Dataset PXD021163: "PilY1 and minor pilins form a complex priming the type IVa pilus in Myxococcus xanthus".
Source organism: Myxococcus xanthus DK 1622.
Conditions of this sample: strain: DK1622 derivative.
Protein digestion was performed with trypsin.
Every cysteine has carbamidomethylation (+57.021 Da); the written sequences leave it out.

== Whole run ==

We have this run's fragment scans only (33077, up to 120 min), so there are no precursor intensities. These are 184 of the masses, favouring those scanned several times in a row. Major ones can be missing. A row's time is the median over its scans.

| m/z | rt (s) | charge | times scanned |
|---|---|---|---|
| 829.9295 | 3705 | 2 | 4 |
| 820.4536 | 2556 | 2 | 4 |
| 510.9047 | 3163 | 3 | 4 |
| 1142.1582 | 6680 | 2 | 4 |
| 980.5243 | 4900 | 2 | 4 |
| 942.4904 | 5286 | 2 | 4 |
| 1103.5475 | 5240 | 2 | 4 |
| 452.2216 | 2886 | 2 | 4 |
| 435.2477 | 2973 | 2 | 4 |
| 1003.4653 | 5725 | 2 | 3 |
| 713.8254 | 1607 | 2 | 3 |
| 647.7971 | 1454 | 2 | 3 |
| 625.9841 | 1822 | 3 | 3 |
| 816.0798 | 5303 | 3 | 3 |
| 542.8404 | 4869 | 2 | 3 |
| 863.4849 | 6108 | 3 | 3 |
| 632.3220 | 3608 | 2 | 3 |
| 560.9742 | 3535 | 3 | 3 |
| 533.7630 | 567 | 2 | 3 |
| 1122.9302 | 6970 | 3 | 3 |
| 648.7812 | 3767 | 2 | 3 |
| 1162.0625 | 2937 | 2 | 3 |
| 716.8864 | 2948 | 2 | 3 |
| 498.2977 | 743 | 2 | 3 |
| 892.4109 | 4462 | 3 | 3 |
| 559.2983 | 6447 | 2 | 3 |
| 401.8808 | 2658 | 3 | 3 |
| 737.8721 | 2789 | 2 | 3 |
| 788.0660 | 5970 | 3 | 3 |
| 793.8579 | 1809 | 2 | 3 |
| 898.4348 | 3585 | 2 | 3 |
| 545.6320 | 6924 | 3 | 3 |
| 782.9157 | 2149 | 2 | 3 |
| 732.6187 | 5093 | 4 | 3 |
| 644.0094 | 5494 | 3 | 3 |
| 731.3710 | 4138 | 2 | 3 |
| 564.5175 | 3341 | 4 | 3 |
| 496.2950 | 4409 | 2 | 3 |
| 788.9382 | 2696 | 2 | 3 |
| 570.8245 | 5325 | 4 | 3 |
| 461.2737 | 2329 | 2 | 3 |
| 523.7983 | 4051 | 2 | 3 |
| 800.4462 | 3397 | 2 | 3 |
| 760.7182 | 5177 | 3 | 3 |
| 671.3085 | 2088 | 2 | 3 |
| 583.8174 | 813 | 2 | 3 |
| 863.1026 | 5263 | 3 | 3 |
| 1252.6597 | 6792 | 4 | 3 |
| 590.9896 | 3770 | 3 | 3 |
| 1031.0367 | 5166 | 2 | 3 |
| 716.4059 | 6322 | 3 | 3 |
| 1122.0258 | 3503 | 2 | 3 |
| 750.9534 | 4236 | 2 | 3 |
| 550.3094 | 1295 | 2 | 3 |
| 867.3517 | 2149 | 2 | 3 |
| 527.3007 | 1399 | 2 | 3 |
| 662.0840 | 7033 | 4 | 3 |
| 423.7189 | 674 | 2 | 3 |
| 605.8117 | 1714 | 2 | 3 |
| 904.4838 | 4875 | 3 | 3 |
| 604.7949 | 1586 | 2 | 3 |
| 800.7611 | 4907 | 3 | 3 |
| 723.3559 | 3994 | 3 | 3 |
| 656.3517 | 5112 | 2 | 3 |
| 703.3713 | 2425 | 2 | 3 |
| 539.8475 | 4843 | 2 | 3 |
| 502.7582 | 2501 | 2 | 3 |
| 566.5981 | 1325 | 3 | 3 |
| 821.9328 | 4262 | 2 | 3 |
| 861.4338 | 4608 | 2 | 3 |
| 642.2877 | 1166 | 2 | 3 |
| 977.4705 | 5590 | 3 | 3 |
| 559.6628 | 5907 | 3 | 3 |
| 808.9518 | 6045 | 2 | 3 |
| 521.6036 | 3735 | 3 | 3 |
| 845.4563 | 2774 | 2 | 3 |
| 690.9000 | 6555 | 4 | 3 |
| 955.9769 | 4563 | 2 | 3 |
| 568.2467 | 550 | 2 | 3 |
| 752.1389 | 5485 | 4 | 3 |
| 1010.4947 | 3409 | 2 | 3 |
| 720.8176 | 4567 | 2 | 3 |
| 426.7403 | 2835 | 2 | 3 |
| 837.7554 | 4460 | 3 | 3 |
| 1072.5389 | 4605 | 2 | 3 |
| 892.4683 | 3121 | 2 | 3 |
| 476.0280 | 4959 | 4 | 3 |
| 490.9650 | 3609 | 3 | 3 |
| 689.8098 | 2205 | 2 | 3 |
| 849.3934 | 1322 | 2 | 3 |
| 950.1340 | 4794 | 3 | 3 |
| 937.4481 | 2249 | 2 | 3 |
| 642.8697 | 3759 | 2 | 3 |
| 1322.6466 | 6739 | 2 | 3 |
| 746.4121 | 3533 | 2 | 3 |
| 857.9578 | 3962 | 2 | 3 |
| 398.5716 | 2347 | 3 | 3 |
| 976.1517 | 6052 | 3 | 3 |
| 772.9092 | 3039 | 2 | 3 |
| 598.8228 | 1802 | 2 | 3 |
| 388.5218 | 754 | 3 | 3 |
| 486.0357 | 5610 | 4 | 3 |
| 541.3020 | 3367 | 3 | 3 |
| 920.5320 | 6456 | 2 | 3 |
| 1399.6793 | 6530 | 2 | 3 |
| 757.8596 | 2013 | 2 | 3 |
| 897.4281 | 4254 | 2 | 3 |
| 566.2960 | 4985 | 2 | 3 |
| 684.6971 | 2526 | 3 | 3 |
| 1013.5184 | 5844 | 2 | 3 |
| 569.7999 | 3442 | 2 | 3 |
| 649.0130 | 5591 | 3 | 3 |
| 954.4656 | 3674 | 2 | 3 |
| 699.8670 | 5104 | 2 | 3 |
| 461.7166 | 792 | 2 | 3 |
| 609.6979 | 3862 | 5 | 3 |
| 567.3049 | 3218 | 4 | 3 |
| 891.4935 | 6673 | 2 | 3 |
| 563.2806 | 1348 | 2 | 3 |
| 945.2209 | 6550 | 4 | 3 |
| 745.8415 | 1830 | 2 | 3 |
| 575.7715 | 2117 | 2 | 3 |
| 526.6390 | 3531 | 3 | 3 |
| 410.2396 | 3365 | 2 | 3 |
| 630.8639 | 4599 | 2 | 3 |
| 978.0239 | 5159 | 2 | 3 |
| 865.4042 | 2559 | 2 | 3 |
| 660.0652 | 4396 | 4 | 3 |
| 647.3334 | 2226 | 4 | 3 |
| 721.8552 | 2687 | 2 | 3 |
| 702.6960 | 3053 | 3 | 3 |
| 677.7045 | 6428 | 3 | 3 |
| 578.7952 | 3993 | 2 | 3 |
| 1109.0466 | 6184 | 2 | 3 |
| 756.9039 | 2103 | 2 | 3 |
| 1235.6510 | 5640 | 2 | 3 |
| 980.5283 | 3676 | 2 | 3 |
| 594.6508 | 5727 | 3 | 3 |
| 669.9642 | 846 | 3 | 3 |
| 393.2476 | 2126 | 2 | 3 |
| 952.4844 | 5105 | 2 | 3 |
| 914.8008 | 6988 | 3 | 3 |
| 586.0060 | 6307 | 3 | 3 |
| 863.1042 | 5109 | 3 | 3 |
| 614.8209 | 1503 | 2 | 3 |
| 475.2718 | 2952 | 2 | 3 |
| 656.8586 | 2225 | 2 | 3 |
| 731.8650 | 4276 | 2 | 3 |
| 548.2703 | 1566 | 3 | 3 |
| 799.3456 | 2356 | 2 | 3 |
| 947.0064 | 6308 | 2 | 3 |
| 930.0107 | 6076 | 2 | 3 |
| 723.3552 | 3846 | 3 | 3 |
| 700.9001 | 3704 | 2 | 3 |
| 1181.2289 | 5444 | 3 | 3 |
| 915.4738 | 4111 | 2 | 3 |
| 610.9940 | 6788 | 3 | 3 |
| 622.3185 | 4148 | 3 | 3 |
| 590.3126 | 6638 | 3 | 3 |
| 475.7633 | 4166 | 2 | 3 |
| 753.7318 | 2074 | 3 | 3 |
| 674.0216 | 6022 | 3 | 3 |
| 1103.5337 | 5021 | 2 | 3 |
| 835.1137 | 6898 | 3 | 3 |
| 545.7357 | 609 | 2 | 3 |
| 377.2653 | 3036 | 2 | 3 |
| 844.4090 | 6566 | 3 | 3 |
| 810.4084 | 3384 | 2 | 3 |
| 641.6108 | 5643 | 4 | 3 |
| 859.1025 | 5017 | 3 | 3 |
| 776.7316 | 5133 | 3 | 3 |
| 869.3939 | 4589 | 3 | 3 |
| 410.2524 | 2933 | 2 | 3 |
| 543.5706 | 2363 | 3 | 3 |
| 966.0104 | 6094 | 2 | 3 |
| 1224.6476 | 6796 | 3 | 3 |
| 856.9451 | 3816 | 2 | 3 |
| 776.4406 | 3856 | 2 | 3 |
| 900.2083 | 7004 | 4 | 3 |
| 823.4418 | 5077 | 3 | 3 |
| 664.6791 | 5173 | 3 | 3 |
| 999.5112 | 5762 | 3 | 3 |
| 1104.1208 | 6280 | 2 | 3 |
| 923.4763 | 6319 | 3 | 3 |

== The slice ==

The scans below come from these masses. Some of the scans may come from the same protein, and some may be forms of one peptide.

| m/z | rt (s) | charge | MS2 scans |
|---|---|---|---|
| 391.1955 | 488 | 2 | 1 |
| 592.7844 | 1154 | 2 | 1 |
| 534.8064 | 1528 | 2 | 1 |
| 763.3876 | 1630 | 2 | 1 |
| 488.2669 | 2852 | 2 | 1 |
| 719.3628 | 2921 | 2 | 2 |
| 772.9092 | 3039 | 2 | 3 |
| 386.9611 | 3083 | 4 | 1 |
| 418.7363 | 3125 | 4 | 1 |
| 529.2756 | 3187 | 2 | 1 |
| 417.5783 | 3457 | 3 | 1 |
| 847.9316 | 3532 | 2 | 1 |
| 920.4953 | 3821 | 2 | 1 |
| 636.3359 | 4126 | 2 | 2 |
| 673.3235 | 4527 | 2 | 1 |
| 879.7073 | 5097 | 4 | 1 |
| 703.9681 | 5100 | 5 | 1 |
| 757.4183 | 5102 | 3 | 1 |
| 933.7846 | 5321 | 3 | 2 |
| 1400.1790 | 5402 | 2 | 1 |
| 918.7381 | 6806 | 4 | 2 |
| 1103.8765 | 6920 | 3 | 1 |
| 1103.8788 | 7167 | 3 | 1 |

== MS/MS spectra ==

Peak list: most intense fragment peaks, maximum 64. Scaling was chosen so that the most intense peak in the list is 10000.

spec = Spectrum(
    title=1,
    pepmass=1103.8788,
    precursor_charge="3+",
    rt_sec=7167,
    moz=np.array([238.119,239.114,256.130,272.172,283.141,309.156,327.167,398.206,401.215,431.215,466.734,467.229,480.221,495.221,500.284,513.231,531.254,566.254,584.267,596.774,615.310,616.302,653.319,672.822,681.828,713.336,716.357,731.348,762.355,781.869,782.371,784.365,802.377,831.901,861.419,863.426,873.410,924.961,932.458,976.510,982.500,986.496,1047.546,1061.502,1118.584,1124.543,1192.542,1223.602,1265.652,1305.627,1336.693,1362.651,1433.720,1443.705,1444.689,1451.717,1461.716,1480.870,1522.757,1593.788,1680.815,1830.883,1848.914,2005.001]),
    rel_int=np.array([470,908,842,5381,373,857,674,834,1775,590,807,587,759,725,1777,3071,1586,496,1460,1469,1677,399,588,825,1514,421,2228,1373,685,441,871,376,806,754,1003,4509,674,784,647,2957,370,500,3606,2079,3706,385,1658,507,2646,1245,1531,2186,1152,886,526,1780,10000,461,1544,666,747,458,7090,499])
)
Peptide call: HTPGSPGQVAEMLGVPASAADAFAALFTDVEPR (confidence 0.99)
From: Antibiotic biosynthesis protein (MXAN_3488, Q1D6P0)
Explained peaks:
238.119 → internal-TPG-H2O
239.114 → b2
256.130 → internal-TPG
272.172 → y2
283.141 → internal-PGQ
327.167 → internal-PASA
398.206 → internal-PASAA
401.215 → y3
431.215 → b9++
466.734 → b10++
480.221 → b5
500.284 → y4
513.231 → internal-PASAAD
531.254 → b11++
596.774 → b12++
615.310 → y5
653.319 → b13++
672.822 → b14-H2O++
681.828 → b14++
716.357 → y6
762.355 → b8
861.419 → b9
863.426 → y7
924.961 → y18++
932.458 → b10
976.510 → y8
1047.546 → y9
1061.502 → b11
1118.584 → y10
1192.542 → b12
1265.652 → y11
1305.627 → b13
1336.693 → y12
1362.651 → b14
1433.720 → a15
1443.705 → b15-H2O
1444.689 → b15-NH3
1451.717 → y13
1461.716 → b15
1522.757 → y14
1593.788 → y15
1680.815 → y16
1848.914 → y18
2005.001 → y20

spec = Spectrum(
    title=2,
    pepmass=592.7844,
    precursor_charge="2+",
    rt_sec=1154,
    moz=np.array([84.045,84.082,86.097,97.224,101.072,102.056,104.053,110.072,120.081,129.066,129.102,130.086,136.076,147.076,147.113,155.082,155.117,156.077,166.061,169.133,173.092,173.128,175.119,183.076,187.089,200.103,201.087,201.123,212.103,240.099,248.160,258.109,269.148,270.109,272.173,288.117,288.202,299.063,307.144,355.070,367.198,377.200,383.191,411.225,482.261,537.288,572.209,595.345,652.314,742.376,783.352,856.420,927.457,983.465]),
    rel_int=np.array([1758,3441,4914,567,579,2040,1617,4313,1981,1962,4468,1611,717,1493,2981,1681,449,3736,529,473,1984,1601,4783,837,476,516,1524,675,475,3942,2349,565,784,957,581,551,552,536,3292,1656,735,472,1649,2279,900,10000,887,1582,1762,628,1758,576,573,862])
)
Peptide call: EQANM(ox)LAYTK (confidence 0.99)
From: Antibiotic biosynthesis protein (MXAN_3488, Q1D6P0)
Explained peaks:
84.045 → E-H2O immonium
84.082 → K-NH3 immonium
86.097 → L/I immonium
101.072 → Q immonium
102.056 → a1
104.053 → M immonium
129.102 → y1-H2O
130.086 → y1-NH3
136.076 → Y immonium
147.113 → y1
240.099 → b2-H2O
248.160 → y2
258.109 → b2
411.225 → y3
482.261 → y4
572.209 → b5-H2O
595.345 → y5
742.376 → y6
856.420 → y7
927.457 → y8

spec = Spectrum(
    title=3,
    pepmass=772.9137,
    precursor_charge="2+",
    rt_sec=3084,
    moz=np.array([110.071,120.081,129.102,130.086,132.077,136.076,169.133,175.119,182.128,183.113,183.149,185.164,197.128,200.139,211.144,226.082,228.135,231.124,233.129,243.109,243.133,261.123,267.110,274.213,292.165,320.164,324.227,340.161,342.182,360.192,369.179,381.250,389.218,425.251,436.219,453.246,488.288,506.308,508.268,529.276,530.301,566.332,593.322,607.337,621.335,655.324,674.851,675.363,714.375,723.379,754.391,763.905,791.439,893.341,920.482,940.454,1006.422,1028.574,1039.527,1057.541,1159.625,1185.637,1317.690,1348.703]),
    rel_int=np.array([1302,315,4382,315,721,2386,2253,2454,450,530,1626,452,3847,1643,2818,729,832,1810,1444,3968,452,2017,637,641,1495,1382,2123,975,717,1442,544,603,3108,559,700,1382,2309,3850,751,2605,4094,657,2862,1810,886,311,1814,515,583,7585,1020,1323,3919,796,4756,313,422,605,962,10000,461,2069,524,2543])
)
Peptide call: VPYKHEGLDALFR (confidence 0.99)
From: Antibiotic biosynthesis protein (MXAN_3488, Q1D6P0)
Explained peaks:
110.071 → H immonium
120.081 → F immonium
136.076 → Y immonium
169.133 → a2
175.119 → y1
197.128 → b2
233.129 → internal-PY-CO
261.123 → internal-PY
267.110 → internal-HE
292.165 → internal-YK
342.182 → b3-H2O
360.192 → b3
389.218 → internal-PYK
488.288 → b4
506.308 → y4
529.276 → y9++
593.322 → y10++
607.337 → b5-H2O
621.335 → y5
655.324 → internal-PYKHE
674.851 → y11++
714.375 → y12-H2O++
723.379 → y12++
754.391 → b6
763.905 → precursor-H2O++
791.439 → y7
920.482 → y8
1039.527 → b9
1057.541 → y9
1185.637 → y10
1348.703 → y11

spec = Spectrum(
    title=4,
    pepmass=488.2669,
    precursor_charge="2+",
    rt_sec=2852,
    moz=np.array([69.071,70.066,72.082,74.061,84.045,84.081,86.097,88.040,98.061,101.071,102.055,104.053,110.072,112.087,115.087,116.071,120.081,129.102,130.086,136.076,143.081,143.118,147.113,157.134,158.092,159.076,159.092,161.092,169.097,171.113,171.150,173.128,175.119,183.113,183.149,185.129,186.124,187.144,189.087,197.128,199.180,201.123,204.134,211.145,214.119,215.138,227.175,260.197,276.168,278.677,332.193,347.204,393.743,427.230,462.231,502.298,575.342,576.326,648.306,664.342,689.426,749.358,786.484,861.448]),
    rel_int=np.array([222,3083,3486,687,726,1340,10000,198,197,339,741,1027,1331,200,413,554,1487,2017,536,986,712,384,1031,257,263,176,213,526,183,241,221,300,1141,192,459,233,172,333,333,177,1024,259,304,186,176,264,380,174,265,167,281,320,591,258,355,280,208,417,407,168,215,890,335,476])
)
Peptide call: LLTWDTAR (confidence 0.98)
From: ADP-ribosylglycohydrolase family protein (MXAN_6916, Q1CX43)
Explained peaks:
74.061 → T immonium
86.097 → L/I immonium
88.040 → D immonium
112.087 → R-NH3 immonium
158.092 → y1-NH3
159.092 → W immonium
175.119 → y1
199.180 → a2
227.175 → b2
347.204 → y3
462.231 → y4
648.306 → y5
749.358 → y6

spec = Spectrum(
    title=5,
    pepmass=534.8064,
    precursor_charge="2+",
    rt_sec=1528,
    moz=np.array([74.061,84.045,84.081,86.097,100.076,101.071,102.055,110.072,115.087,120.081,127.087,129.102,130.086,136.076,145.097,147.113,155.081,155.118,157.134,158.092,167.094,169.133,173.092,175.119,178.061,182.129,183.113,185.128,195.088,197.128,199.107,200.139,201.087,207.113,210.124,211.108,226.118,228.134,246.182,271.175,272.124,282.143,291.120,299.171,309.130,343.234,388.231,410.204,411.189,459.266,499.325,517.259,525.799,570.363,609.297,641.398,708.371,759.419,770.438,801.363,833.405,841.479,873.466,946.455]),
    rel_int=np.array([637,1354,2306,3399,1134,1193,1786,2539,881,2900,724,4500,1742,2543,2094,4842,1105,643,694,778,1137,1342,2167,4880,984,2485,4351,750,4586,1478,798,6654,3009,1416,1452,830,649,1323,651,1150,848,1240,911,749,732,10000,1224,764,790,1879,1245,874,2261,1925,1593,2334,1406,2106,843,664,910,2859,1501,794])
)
Peptide call: QVAEAAGVPVK (confidence 0.99)
From: Putative nickel insertion protein (MXAN_6689, Q8VQZ3)
Explained peaks:
84.045 → E-H2O immonium
84.081 → K-NH3 immonium
101.071 → a1
102.055 → E immonium
129.102 → y1-H2O
130.086 → y1-NH3
147.113 → y1
200.139 → a2
210.124 → b2-H2O
211.108 → b2-NH3
228.134 → b2
246.182 → y2
271.175 → a3
272.124 → internal-AEA
282.143 → b3-NH3
299.171 → b3
343.234 → y3
410.204 → b4-H2O
411.189 → b4-NH3
499.325 → y5
525.799 → precursor-H2O++
570.363 → y6
609.297 → b7-H2O
641.398 → y7
708.371 → b8-H2O
770.438 → y8
841.479 → y9

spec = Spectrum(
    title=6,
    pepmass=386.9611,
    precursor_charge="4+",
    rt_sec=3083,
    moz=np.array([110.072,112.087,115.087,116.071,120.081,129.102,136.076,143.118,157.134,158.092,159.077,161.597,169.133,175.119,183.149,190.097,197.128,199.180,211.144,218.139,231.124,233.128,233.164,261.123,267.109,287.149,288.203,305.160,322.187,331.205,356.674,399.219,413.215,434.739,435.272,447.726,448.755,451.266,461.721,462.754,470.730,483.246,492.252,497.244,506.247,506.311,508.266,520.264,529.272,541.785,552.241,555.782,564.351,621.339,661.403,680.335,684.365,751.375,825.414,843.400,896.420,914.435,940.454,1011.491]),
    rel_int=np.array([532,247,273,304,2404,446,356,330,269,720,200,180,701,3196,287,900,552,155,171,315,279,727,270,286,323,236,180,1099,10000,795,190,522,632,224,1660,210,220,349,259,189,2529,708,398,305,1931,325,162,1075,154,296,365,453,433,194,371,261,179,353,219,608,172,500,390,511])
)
Same neutral mass as scan 3, in a different charge state and at about the same time. The peaks in common include that scan's b2, y1, y4, y5 and y9++.
Peptide call: VPYKHEGLDALFR (confidence 0.99)
From: Antibiotic biosynthesis protein (MXAN_3488, Q1D6P0)
Explained peaks:
110.072 → H immonium
112.087 → R-NH3 immonium
120.081 → F immonium
136.076 → Y immonium
158.092 → y1-NH3
161.597 → y2++
169.133 → a2
175.119 → y1
197.128 → b2
218.139 → y3++
233.128 → internal-PY-CO
261.123 → internal-PY
267.109 → internal-HE
305.160 → y2-NH3
322.187 → y2
435.272 → y3
462.754 → b8++
506.311 → y4
520.264 → b9++
529.272 → y9++
555.782 → b10++
621.339 → y5

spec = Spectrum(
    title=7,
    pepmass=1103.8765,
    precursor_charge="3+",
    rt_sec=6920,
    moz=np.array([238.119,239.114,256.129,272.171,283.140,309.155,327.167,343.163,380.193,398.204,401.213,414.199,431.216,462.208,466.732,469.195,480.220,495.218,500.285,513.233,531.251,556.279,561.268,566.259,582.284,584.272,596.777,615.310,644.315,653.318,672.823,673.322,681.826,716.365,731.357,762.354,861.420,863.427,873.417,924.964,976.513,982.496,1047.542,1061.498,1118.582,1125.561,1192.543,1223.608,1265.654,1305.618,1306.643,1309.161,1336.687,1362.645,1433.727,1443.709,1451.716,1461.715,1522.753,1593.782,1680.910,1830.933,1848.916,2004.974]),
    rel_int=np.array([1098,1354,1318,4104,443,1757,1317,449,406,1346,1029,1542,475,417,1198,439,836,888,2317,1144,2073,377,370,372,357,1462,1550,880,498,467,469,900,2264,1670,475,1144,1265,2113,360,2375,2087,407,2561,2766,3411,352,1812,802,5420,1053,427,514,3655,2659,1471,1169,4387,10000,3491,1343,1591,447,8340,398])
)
The same precursor as scan 1, but 4 min earlier. The peaks in common include scan 1's y10, y11, y12, y13, y14, y15, y18 and y18++.
Peptide call: HTPGSPGQVAEMLGVPASAADAFAALFTDVEPR (confidence 0.99)
From: Antibiotic biosynthesis protein (MXAN_3488, Q1D6P0)
Explained peaks:
238.119 → internal-TPG-H2O
239.114 → b2
256.129 → internal-TPG
272.171 → y2
283.140 → internal-PGQ
327.167 → internal-PASA
343.163 → internal-TPGS
398.204 → internal-PASAA
401.213 → y3
431.216 → b9++
462.208 → b5-H2O
466.732 → b10++
480.220 → b5
500.285 → y4
513.233 → internal-PASAAD
531.251 → b11++
582.284 → internal-PGQVAE
596.777 → b12++
615.310 → y5
644.315 → b13-H2O++
653.318 → b13++
672.823 → b14-H2O++
673.322 → b14-NH3++
681.826 → b14++
716.365 → y6
731.357 → b15++
762.354 → b8
861.420 → b9
863.427 → y7
924.964 → y18++
976.513 → y8
1047.542 → y9
1061.498 → b11
1118.582 → y10
1192.543 → b12
1265.654 → y11
1305.618 → b13
1336.687 → y12
1362.645 → b14
1433.727 → a15
1443.709 → b15-H2O
1451.716 → y13
1461.715 → b15
1522.753 → y14
1593.782 → y15
1848.916 → y18

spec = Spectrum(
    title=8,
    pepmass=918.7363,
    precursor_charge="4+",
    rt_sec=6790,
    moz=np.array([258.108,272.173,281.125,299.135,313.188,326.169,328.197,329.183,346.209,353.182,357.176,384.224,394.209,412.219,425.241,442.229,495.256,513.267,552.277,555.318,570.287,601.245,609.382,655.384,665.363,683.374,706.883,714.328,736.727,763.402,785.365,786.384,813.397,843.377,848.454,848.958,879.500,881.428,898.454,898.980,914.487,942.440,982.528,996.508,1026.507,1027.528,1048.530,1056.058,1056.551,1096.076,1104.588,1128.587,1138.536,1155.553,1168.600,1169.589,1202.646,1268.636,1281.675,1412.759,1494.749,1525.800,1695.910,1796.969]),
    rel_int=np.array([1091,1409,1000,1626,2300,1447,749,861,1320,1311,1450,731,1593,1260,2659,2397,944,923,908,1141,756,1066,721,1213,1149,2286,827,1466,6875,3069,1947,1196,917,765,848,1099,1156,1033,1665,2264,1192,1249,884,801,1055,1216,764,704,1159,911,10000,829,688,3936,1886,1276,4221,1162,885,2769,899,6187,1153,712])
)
Peptide call: NVVEIDDLQEIPVPGGSITGLPFLGEHSDLAIQAK (confidence 0.99)
From: Antibiotic biosynthesis protein (MXAN_3488, Q1D6P0)
Explained peaks:
258.108 → internal-QE
299.135 → internal-PGGS
313.188 → b3
328.197 → y3-H2O
329.183 → y3-NH3
346.209 → y3
357.176 → internal-DLQ
384.224 → internal-AIQA
412.219 → internal-PGGSI
442.229 → b4
495.256 → internal-PVPGGS
513.267 → internal-PGGSIT
555.318 → b5
736.727 → y22+++
763.402 → y14++
785.365 → b7
848.454 → y16++
848.958 → y16++ 13C
881.428 → b8-NH3
898.454 → b8
898.980 → y17++
914.487 → precursor-NH3++++
982.528 → y9
1026.507 → b9
1056.058 → y21++
1056.551 → y21++ 13C
1096.076 → y22-NH3++
1104.588 → y22++
1138.536 → b10-NH3
1155.553 → b10
1168.600 → y11
1202.646 → y24++
1268.636 → b11
1281.675 → y12
1525.800 → y14
1695.910 → y16
1796.969 → y17

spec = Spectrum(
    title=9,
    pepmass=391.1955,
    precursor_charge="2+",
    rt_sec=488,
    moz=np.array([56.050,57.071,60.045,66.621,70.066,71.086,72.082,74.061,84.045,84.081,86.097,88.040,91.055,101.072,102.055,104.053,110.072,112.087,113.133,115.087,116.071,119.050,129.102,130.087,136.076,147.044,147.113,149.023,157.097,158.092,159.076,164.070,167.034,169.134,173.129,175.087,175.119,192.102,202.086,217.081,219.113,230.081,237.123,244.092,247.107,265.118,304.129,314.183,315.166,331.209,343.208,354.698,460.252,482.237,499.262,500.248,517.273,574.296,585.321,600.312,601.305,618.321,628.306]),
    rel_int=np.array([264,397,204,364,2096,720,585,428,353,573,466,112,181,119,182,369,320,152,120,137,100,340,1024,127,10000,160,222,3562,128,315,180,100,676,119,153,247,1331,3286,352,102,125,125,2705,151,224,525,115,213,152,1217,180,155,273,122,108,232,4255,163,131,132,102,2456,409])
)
Peptide call: YTGEGVR (confidence 0.99)
From: Antibiotic biosynthesis protein (MXAN_3488, Q1D6P0)
Explained peaks:
72.082 → V immonium
74.061 → T immonium
84.045 → E-H2O immonium
102.055 → E immonium
112.087 → R-NH3 immonium
129.102 → internal-GV-CO
136.076 → Y immonium
157.097 → internal-GV
158.092 → y1-NH3
159.076 → internal-TG
175.119 → y1
237.123 → a2
244.092 → internal-GEG
247.107 → b2-H2O
265.118 → b2
304.129 → b3-H2O
314.183 → y3-NH3
331.209 → y3
460.252 → y4
499.262 → y5-H2O
500.248 → y5-NH3
517.273 → y5
600.312 → y6-H2O
618.321 → y6

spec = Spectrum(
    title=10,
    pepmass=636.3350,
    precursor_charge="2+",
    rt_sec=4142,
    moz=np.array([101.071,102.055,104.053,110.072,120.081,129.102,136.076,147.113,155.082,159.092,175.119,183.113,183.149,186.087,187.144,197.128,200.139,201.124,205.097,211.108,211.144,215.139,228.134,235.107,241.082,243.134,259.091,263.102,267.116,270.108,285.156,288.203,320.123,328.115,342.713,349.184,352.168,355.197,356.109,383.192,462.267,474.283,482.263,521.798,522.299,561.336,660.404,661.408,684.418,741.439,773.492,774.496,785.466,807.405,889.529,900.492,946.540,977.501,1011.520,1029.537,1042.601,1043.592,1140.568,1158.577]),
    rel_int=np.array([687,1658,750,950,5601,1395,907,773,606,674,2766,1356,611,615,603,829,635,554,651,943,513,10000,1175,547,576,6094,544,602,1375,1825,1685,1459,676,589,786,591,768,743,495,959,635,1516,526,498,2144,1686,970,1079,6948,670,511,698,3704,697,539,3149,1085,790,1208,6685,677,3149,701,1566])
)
Peptide call: LEEDTPLWLR (confidence 0.99)
From: Antibiotic biosynthesis protein (MXAN_3488, Q1D6P0)
Explained peaks:
102.055 → E immonium
159.092 → W immonium
175.119 → y1
183.149 → internal-PL-CO
211.144 → internal-PL
215.139 → a2
241.082 → internal-EE-H2O
243.134 → b2
259.091 → internal-EE
288.203 → y2
342.713 → y5++
474.283 → y3
684.418 → y5
785.466 → y6
900.492 → y7
1011.520 → y8-H2O
1029.537 → y8
1140.568 → y9-H2O
1158.577 → y9

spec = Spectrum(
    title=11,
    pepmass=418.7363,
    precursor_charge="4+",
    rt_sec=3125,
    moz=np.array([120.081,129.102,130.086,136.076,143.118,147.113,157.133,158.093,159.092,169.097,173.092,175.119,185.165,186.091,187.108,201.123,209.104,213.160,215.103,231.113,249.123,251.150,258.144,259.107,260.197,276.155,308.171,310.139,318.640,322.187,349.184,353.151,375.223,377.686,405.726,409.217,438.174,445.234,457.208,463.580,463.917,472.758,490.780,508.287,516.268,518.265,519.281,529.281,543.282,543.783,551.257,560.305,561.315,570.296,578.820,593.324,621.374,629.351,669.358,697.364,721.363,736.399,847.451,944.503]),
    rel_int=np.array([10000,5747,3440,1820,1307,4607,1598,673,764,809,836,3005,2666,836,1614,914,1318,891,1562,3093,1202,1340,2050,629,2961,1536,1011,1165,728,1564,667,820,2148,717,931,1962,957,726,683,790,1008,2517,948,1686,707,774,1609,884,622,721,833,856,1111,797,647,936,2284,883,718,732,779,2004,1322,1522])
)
Peptide call: VLAHIGHPPDFIVEK (confidence 0.99)
From: Putative nickel insertion protein (MXAN_6689, Q8VQZ3)
Explained peaks:
120.081 → F immonium
129.102 → y1-H2O
130.086 → y1-NH3
147.113 → y1
185.165 → a2
213.160 → b2
258.144 → y2-H2O
276.155 → y2
308.171 → internal-HIG
310.139 → internal-PPD
322.187 → internal-LAH
375.223 → y3
445.234 → internal-HIGH
457.208 → internal-PPDF
463.580 → y12+++
463.917 → y12+++ 13C
472.758 → y8++
519.281 → b10++
669.358 → internal-PPDFIV
847.451 → y7
944.503 → y8

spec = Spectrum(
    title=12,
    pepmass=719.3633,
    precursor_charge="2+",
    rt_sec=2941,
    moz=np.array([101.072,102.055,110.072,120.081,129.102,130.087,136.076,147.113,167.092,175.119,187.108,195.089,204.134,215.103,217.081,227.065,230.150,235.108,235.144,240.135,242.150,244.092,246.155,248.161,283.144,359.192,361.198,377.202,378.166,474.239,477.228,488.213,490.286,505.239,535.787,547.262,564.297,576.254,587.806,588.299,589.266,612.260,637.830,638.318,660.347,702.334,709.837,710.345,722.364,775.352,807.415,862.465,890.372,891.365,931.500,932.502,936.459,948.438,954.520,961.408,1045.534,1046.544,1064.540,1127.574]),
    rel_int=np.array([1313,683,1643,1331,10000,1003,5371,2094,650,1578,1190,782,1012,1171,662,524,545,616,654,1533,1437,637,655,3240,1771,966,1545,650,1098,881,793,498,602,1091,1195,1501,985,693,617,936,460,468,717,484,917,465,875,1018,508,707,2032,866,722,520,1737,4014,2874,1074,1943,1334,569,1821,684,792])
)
Peptide call: YFGHACVLLETK (confidence 0.99)
From: Antibiotic biosynthesis protein (MXAN_3488, Q1D6P0)
Explained peaks:
102.055 → E immonium
110.072 → H immonium
120.081 → F immonium
129.102 → y1-H2O
130.087 → y1-NH3
136.076 → Y immonium
147.113 → y1
230.150 → y2-H2O
248.161 → y2
283.144 → a2
359.192 → y3-H2O
377.202 → y3
490.286 → y4
535.787 → y9++
564.297 → y10++
576.254 → b5
637.830 → y11++
862.465 → y7
948.438 → b8
1127.574 → y10
Likely also present: DVYVADWDGGNAR/2 at m/z 719.32, with y1 175.119, b2 215.103, y2 246.155, b3 378.166, y5 474.239, y6 589.266, y7 775.352, y8 890.372, y9 961.408

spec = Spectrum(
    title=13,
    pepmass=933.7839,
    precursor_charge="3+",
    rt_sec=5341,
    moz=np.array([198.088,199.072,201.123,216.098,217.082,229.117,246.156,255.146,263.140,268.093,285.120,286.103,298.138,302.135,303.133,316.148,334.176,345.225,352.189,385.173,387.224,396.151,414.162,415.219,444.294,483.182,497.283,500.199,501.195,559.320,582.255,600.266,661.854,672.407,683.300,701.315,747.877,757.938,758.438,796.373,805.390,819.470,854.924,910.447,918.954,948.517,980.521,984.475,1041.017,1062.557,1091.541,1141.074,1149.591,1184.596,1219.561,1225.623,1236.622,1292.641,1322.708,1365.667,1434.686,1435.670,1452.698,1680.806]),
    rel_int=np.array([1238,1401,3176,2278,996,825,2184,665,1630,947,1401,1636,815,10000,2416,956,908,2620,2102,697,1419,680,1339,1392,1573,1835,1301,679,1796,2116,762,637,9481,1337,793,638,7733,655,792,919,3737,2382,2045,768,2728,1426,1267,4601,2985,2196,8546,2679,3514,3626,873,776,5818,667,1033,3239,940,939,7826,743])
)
Peptide call: ESSQSVTLMQVDGDWRPYIFSTPR (confidence 0.99)
From: Antibiotic biosynthesis protein (MXAN_3488, Q1D6P0)
Explained peaks:
198.088 → internal-SQ-H2O
199.072 → b2-H2O
201.123 → internal-VT
216.098 → internal-SQ
217.082 → b2
255.146 → y2-NH3
286.103 → b3-H2O
352.189 → y6-NH3++
414.162 → b4-H2O
501.195 → b5-H2O
600.266 → b6-H2O
661.854 → y10++
701.315 → b7-H2O
747.877 → y12++
805.390 → y13++
854.924 → y14++
910.447 → y15-NH3++
918.954 → y15++
980.521 → y8
984.475 → y16++
1041.017 → y17++
1091.541 → y18++
1141.074 → y19++
1184.596 → y20++
1322.708 → y10
Likely also present: SVDISESSNEFLDVVAR/2 at m/z 933.96, with y2 246.156, b3 302.135, y3 345.225, b4 415.219, y4 444.294, y5 559.320, y6 672.407, y7 819.470, y8 948.517, y9 1062.557, y10 1149.591, y11 1236.622, y12 1365.667, y13 1452.698, y15 1680.806

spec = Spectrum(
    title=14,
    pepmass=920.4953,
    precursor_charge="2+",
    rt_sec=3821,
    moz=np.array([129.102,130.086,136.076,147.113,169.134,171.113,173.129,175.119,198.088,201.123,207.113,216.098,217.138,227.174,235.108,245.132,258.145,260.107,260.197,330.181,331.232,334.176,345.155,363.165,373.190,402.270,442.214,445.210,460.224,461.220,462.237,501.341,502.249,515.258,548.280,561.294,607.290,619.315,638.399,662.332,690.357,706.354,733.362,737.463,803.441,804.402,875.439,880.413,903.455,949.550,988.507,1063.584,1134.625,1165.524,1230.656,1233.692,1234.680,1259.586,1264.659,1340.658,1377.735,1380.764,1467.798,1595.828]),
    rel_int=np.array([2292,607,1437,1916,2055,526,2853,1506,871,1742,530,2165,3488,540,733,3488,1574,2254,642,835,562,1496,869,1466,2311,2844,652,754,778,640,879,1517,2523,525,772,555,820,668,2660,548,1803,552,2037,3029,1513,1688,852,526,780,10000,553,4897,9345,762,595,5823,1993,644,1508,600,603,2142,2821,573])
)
Peptide call: LMQSFVANPDVHVAALK (confidence 0.99)
From: Antibiotic biosynthesis protein (MXAN_3488, Q1D6P0)
Explained peaks:
129.102 → y1-H2O
130.086 → y1-NH3
147.113 → y1
171.113 → internal-VA
198.088 → internal-QS-H2O
207.113 → internal-SF-CO
216.098 → internal-QS
217.138 → a2
235.108 → internal-SF
245.132 → b2
260.107 → internal-MQ
260.197 → y2
331.232 → y3
334.176 → internal-SFV
345.155 → internal-QSF-H2O
363.165 → internal-QSF
373.190 → b3
402.270 → y4
442.214 → b4-H2O
460.224 → b4
462.237 → internal-QSFV
501.341 → y5
548.280 → internal-PDVHV
607.290 → b5
638.399 → y6
706.354 → b6
737.463 → y7
949.550 → y9
1063.584 → y10
1134.625 → y11
1233.692 → y12
1380.764 → y13
1467.798 → y14

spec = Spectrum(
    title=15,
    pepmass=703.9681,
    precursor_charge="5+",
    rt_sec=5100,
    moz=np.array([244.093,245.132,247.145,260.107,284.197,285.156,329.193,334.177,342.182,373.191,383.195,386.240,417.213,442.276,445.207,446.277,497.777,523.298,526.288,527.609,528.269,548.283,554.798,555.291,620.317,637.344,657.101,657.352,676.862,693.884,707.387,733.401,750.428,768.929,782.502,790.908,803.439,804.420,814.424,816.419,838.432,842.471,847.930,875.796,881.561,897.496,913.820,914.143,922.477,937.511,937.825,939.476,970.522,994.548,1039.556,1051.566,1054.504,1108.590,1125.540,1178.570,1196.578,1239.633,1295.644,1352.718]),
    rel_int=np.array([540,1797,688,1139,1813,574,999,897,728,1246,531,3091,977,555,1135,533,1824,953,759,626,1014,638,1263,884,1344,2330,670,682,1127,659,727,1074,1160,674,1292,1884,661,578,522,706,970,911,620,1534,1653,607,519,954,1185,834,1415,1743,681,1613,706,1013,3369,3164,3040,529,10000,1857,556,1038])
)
Peptide call: LMQSFVANPDVHVAALKNPMLMGGPFINHPAAK (confidence 0.99)
From: Antibiotic biosynthesis protein (MXAN_3488, Q1D6P0)
Explained peaks:
245.132 → b2
247.145 → internal-FV
260.107 → internal-MQ
285.156 → internal-VAN
334.177 → internal-SFV
342.182 → internal-PML
373.191 → b3
386.240 → y4
497.777 → y9++
523.298 → y5
526.288 → y10++
527.609 → y15+++
548.283 → internal-PDVHV
554.798 → y11++
620.317 → y12++
637.344 → y6
676.862 → y13++
733.401 → y7-NH3
750.428 → y7
838.432 → b16-H2O++
847.930 → y16++
875.796 → y25+++
897.496 → y8
913.820 → y26+++
970.522 → y28+++
994.548 → y9
1039.556 → y20++
1051.566 → y10
1108.590 → y11
1239.633 → y12
1352.718 → y13
Likely also present: LVAADTMNFWIK/2 at m/z 704.87, with b3 284.197, y3 446.277, y5 707.387, y7 939.476, y8 1054.504, y9 1125.540, y10 1196.578, y11 1295.644

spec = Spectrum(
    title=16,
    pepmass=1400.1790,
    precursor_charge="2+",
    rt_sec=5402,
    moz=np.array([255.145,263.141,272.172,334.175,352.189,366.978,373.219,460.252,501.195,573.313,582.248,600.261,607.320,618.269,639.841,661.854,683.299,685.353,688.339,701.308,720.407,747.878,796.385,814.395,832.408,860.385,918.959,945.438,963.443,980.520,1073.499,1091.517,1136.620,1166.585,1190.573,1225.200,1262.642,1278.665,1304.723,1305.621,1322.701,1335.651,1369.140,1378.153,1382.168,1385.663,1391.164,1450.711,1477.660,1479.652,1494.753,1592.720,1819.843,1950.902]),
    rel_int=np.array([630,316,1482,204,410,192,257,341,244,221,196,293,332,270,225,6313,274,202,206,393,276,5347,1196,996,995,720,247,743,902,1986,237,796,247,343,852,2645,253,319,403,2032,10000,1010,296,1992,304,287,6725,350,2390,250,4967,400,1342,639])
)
The same neutral mass as scan 13, at another charge. The peaks in common include scan 13's y8, y10, y12++ and y15++.
Peptide call: ESSQSVTLMQVDGDWRPYIFSTPR (confidence 0.99)
From: Antibiotic biosynthesis protein (MXAN_3488, Q1D6P0)
Explained peaks:
255.145 → y2-NH3
272.172 → y2
373.219 → y3
460.252 → y4
501.195 → b5-H2O
600.261 → b6-H2O
607.320 → y5
618.269 → b6
701.308 → b7-H2O
720.407 → y6
747.878 → y12++
796.385 → y13-H2O++
814.395 → b8-H2O
832.408 → b8
918.959 → y15++
945.438 → b9-H2O
963.443 → b9
980.520 → y8
1073.499 → b10-H2O
1091.517 → b10
1136.620 → y9
1190.573 → b11
1322.701 → y10
1335.651 → y23++
1391.164 → precursor-H2O++
1477.660 → b14
1494.753 → y12
1819.843 → b16
1950.902 → y16-NH3

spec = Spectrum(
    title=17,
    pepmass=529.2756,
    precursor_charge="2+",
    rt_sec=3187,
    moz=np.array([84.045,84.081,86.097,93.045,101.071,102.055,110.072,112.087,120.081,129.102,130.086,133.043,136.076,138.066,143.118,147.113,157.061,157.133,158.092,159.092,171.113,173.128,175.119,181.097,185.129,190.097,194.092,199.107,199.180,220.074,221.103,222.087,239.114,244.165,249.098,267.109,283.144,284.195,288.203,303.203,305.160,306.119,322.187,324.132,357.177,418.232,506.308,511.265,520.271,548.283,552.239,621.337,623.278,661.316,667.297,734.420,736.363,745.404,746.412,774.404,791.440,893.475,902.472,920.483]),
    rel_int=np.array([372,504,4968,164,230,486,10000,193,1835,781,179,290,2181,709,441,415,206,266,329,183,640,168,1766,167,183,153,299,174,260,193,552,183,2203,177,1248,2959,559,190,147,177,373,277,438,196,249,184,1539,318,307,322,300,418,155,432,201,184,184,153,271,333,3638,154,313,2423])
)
Against scan 3, the neutral mass is about 487.28 Da lighter. Recurring here: that scan's y1, y4, y5, y7 and y8. Moved by the same mass: that scan's b6 to 267.109 (b2 here), b9 to 552.239 (b5 here).
Peptide call: HEGLDALFR (confidence 0.99)
From: Antibiotic biosynthesis protein (MXAN_3488, Q1D6P0)
Explained peaks:
84.045 → E-H2O immonium
86.097 → L/I immonium
102.055 → E immonium
110.072 → H immonium
112.087 → R-NH3 immonium
120.081 → F immonium
143.118 → internal-GL-CO
157.133 → internal-AL-CO
158.092 → y1-NH3
171.113 → internal-GL
175.119 → y1
185.129 → internal-AL
239.114 → a2
249.098 → b2-H2O
267.109 → b2
305.160 → y2-NH3
306.119 → b3-H2O
322.187 → y2
324.132 → b3
357.177 → internal-GLDA
506.308 → y4
520.271 → precursor-H2O++
552.239 → b5
621.337 → y5
623.278 → b6
734.420 → y6
736.363 → b7
791.440 → y7
902.472 → y8-H2O
920.483 → y8

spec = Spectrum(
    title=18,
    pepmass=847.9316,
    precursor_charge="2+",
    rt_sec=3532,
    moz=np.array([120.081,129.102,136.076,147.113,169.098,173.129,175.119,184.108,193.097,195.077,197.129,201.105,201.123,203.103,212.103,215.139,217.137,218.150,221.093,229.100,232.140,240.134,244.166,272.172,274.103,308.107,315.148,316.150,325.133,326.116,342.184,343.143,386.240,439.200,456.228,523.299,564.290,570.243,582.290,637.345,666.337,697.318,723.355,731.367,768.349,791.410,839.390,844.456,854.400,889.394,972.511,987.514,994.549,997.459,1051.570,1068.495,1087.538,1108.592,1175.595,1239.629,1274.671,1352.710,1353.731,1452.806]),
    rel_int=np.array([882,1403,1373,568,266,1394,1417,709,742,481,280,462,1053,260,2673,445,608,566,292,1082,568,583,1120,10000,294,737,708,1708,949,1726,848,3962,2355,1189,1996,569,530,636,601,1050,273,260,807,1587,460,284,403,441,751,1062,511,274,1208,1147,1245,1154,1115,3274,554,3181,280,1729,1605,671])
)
Against scan 15, this peptide measures about 1820.96 Da lighter. Recurring here: scan 15's y4, y5, y6, y9, y10, y11, y12 and y13.
Peptide call: NPMLMGGPFINHPAAK (confidence 0.99)
From: Antibiotic biosynthesis protein (MXAN_3488, Q1D6P0)
Explained peaks:
120.081 → F immonium
129.102 → y1-H2O
147.113 → y1
169.098 → internal-PA
184.108 → a2
195.077 → b2-NH3
201.105 → internal-PM-CO
201.123 → y2-NH3
212.103 → b2
218.150 → y2
229.100 → internal-PM
240.134 → internal-PAA
315.148 → a3
325.133 → b3-H2O
326.116 → b3-NH3
342.184 → internal-PML
343.143 → b3
386.240 → y4
439.200 → b4-NH3
456.228 → b4
523.299 → y5
570.243 → b5-NH3
637.345 → y6
994.549 → y9
1051.570 → y10
1108.592 → y11
1239.629 → y12
1352.710 → y13
Likely also present: SLDFYAGTAADSNFSK/2 at m/z 847.39, with b3 316.150, y5 582.290, b6 697.318, y7 768.349, y8 839.390, b10 997.459, y11 1068.495

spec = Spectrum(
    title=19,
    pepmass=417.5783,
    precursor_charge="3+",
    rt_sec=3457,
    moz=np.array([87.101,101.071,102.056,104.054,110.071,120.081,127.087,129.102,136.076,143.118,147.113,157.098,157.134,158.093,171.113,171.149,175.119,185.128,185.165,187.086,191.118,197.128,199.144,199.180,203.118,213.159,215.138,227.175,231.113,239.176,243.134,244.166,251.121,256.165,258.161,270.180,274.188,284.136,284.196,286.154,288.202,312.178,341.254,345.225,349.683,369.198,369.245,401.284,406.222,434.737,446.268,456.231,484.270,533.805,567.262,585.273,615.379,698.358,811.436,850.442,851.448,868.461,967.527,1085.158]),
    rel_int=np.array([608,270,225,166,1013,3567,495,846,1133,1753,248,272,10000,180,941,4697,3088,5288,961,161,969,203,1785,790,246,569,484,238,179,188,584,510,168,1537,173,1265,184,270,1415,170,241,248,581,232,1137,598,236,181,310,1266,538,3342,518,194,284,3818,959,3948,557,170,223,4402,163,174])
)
Peptide call: ALVVGLLESGHR (confidence 0.99)
From: ADP-ribosylglycohydrolase family protein (MXAN_6916, Q1CX43)
Explained peaks:
102.056 → E immonium
110.071 → H immonium
129.102 → internal-VG-CO
143.118 → internal-GL-CO
157.098 → internal-VG
157.134 → a2
158.093 → y1-NH3
171.113 → internal-GL
171.149 → internal-VV-CO
175.119 → y1
185.128 → b2
185.165 → internal-LV-CO
199.144 → internal-VV
199.180 → internal-LL-CO
213.159 → internal-LV
215.138 → internal-LE-CO
227.175 → internal-LL
243.134 → internal-LE
256.165 → internal-VVG
270.180 → internal-VGL
284.136 → y5-H2O++
284.196 → b3
312.178 → y2
349.683 → y6++
369.198 → y3
406.222 → y7++
434.737 → y8++
456.231 → y4
484.270 → y9++
533.805 → y10++
567.262 → y5-H2O
585.273 → y5
698.358 → y6
811.436 → y7
868.461 → y8
967.527 → y9

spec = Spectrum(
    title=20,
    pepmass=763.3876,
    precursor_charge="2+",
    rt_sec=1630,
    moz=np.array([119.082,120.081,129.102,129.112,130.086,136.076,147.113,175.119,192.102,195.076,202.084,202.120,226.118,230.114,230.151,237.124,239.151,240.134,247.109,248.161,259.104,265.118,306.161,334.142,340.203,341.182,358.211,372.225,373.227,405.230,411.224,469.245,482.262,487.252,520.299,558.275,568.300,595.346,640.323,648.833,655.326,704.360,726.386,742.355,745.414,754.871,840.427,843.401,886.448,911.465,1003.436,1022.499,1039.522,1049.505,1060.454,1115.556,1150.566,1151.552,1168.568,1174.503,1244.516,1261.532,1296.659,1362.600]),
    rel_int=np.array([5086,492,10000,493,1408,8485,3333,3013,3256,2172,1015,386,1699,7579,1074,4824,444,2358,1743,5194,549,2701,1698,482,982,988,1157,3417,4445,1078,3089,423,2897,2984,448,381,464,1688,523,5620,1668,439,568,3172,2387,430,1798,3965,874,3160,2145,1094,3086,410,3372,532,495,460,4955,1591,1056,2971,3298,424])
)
Against scan 2, this peptide measures about 341.21 Da heavier. The peaks in common include that scan's y1, y2, y3, y4 and y5.
Peptide call: TQKEQANMLAYTK (confidence 0.99)
From: Antibiotic biosynthesis protein (MXAN_3488, Q1D6P0)
Explained peaks:
129.102 → y1-H2O
130.086 → y1-NH3
136.076 → Y immonium
147.113 → y1
202.120 → a2
230.114 → b2
230.151 → y2-H2O
248.161 → y2
341.182 → b3-NH3
358.211 → b3
411.224 → y3
469.245 → b4-H2O
482.262 → y4
487.252 → b4
558.275 → b10++
595.346 → y5
640.323 → y11-NH3++
648.833 → y11++
726.386 → y6
754.871 → precursor-NH3++
840.427 → y7
911.465 → y8
1022.499 → y9-NH3
1039.522 → y9
1115.556 → b10
1150.566 → y10-H2O
1168.568 → y10
1296.659 → y11
Likely also present: YTSNGCTSSYVMR/2 at m/z 763.32, with y1 175.119, b2 265.118, y2 306.161, y3 405.230, y5 655.326, y6 742.355, y7 843.401, y8 1003.436, y9 1060.454, y10 1174.503, y11 1261.532

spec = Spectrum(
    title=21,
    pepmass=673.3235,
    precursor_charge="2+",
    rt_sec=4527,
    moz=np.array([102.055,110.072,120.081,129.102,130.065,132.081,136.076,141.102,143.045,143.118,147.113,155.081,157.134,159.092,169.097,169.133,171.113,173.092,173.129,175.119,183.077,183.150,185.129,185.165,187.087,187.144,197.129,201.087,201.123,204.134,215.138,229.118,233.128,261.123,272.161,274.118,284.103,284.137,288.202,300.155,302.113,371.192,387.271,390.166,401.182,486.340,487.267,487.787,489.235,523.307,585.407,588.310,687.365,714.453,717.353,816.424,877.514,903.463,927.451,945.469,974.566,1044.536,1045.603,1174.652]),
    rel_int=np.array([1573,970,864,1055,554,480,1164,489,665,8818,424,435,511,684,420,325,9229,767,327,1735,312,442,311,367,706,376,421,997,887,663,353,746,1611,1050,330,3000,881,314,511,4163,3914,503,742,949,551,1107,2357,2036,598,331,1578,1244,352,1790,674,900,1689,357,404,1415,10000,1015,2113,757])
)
Peptide call: DWVEVETPWGK (confidence 0.99)
From: Putative nickel insertion protein (MXAN_6689, Q8VQZ3)
Explained peaks:
102.055 → E immonium
129.102 → y1-H2O
147.113 → y1
159.092 → W immonium
204.134 → y2
274.118 → a2
284.103 → b2-H2O
302.113 → b2
401.182 → b3
487.267 → y4
588.310 → y5
717.353 → y6
816.424 → y7
927.451 → y8-H2O
945.469 → y8
1044.536 → y9
Likely also present: GLEAPYEVVVLR/2 at m/z 672.88, with b2 171.113, y1 175.119, y2 288.202, b3 300.155, b4 371.192, y3 387.271, y4 486.340, y5 585.407, y6 714.453, y7 877.514, y8 974.566, y9 1045.603, y10 1174.652

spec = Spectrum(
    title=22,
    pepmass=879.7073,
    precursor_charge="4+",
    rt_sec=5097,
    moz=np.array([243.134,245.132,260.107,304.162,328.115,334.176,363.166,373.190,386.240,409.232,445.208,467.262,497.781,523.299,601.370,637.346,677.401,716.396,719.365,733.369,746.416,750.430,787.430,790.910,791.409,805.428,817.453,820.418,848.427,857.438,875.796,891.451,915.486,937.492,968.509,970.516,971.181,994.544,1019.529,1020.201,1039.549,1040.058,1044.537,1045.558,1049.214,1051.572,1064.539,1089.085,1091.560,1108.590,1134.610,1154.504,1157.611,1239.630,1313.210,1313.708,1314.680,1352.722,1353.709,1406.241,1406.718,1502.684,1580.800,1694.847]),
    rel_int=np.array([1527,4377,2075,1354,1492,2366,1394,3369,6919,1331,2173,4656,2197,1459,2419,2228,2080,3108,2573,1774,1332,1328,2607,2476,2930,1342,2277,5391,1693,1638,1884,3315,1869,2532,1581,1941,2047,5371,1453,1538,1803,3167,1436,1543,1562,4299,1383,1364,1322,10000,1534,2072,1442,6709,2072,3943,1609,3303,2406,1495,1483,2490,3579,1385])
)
Same neutral mass as scan 15, in a different charge state and at about the same time. Recurring here: scan 15's y9++, y10, y11, y12, y13, y20++, y25+++ and y28+++.
Peptide call: LMQSFVANPDVHVAALKNPMLMGGPFINHPAAK (confidence 0.99)
From: Antibiotic biosynthesis protein (MXAN_3488, Q1D6P0)
Explained peaks:
245.132 → b2
260.107 → internal-MQ
334.176 → internal-SFV
363.166 → internal-QSF
373.190 → b3
386.240 → y4
497.781 → y9++
523.299 → y5
637.346 → y6
750.430 → y7
790.910 → b15++
791.409 → b15++ 13C
875.796 → y25+++
891.451 → b8
937.492 → y27+++
968.509 → b18++
970.516 → y28+++
994.544 → y9
1019.529 → y29+++
1039.549 → y20++
1040.058 → y20++ 13C
1051.572 → y10
1089.085 → y21++
1091.560 → y11-NH3
1108.590 → y11
1157.611 → y22++
1239.630 → y12
1313.210 → y25++
1313.708 → y25++ 13C
1352.722 → y13
1580.800 → b15
1694.847 → y16

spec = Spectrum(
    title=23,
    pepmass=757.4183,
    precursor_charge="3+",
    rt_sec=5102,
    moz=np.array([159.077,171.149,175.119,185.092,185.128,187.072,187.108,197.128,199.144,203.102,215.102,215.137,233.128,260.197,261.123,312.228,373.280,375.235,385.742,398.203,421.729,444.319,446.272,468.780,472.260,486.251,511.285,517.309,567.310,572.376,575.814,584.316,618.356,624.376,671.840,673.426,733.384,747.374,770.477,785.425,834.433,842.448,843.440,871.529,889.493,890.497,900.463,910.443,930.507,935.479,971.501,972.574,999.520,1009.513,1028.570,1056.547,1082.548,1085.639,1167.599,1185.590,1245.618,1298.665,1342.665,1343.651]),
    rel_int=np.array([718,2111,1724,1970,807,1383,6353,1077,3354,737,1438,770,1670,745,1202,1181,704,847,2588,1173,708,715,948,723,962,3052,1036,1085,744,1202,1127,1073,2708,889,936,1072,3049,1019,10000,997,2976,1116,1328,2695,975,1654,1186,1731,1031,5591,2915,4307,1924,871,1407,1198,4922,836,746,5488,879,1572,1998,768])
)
Peptide call: DVPVRFEGVGELTTPTGAALLK (confidence 0.99)
From: Putative nickel insertion protein (MXAN_6689, Q8VQZ3)
Explained peaks:
159.077 → internal-TG
185.092 → internal-TT-H2O
185.128 → internal-AL
187.072 → internal-EG
187.108 → a2
197.128 → internal-VP
203.102 → internal-TT
215.102 → b2
215.137 → internal-LT
260.197 → y2
373.280 → y3
385.742 → y8++
398.203 → internal-PTGAA
444.319 → y4
511.285 → internal-PTGAAL
572.376 → y6
673.426 → y7
770.477 → y8
843.440 → b7
871.529 → y9
900.463 → b8
930.507 → y18++
972.574 → y10
999.520 → b9
1028.570 → y20++
1056.547 → b10
1185.590 → b11
1298.665 → b12
Likely also present: VVIFAAGTGNPYFTTDTAASLR/3 at m/z 758.06, with y1 175.119, b2 199.144, b3 312.228, y3 375.235, y4 446.272, y5 517.309, y6 618.356, y7 733.384, y8 834.433, y9 935.479, y10 1082.548, y11 1245.618, y12 1342.665

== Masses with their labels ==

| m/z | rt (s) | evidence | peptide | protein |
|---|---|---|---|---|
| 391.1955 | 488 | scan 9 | YTGEGVR | Antibiotic biosynthesis protein (Q1D6P0) |
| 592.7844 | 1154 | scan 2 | EQANM(ox)LAYTK | Antibiotic biosynthesis protein (Q1D6P0) |
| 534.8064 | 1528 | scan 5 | QVAEAAGVPVK | MXAN_6689 |
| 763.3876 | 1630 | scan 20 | TQKEQANMLAYTK | Antibiotic biosynthesis protein (Q1D6P0) |
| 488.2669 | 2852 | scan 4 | LLTWDTAR | ADP-ribosylglycohydrolase family protein (Q1CX43) |
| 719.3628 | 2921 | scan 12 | YFGHACVLLETK | Antibiotic biosynthesis protein (Q1D6P0) |
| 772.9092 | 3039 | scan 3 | VPYKHEGLDALFR | Antibiotic biosynthesis protein (Q1D6P0) |
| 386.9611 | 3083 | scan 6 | VPYKHEGLDALFR | Antibiotic biosynthesis protein (Q1D6P0) |
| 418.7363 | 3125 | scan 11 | VLAHIGHPPDFIVEK | MXAN_6689 |
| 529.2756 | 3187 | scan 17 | HEGLDALFR | Antibiotic biosynthesis protein (Q1D6P0) |
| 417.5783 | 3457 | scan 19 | ALVVGLLESGHR | ADP-ribosylglycohydrolase family protein (Q1CX43) |
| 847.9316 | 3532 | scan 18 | NPMLMGGPFINHPAAK | Antibiotic biosynthesis protein (Q1D6P0) |
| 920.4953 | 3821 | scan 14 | LMQSFVANPDVHVAALK | Antibiotic biosynthesis protein (Q1D6P0) |
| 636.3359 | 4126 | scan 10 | LEEDTPLWLR | Antibiotic biosynthesis protein (Q1D6P0) |
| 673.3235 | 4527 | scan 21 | DWVEVETPWGK | MXAN_6689 |
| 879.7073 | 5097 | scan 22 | LMQSFVANPDVHVAALKNPMLMGGPFINHPAAK | Antibiotic biosynthesis protein (Q1D6P0) |
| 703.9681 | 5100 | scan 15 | LMQSFVANPDVHVAALKNPMLMGGPFINHPAAK | Antibiotic biosynthesis protein (Q1D6P0) |
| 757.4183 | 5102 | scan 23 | DVPVRFEGVGELTTPTGAALLK | MXAN_6689 |
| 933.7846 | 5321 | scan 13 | ESSQSVTLMQVDGDWRPYIFSTPR | Antibiotic biosynthesis protein (Q1D6P0) |
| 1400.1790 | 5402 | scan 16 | ESSQSVTLMQVDGDWRPYIFSTPR | Antibiotic biosynthesis protein (Q1D6P0) |
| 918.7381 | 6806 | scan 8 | NVVEIDDLQEIPVPGGSITGLPFLGEHSDLAIQAK | Antibiotic biosynthesis protein (Q1D6P0) |
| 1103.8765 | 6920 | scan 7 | HTPGSPGQVAEMLGVPASAADAFAALFTDVEPR | Antibiotic biosynthesis protein (Q1D6P0) |
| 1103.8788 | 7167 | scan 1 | HTPGSPGQVAEMLGVPASAADAFAALFTDVEPR | Antibiotic biosynthesis protein (Q1D6P0) |

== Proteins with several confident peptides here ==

- Scans 1, 2, 3, 6, 7, 8, 9, 10, 12, 13, 14, 15, 16, 17, 18, 20 and 22: 13 peptides of Antibiotic biosynthesis protein (MXAN_3488, Q1D6P0). These scans cover residues 44-76, 87-99, 158-204, 207-239, 244-250, 253-264 and 348-382 of its 529 residues.
- Scans 4 and 19: 2 peptides of ADP-ribosylglycohydrolase family protein (MXAN_6916, Q1CX43). These scans cover residues 136-147 and 217-224 of its 342 residues.
- Scans 5, 11, 21 and 23: 4 peptides of Putative nickel insertion protein (MXAN_6689, Q8VQZ3). These scans cover residues 180-216, 332-342 and 366-376 of its 390 residues.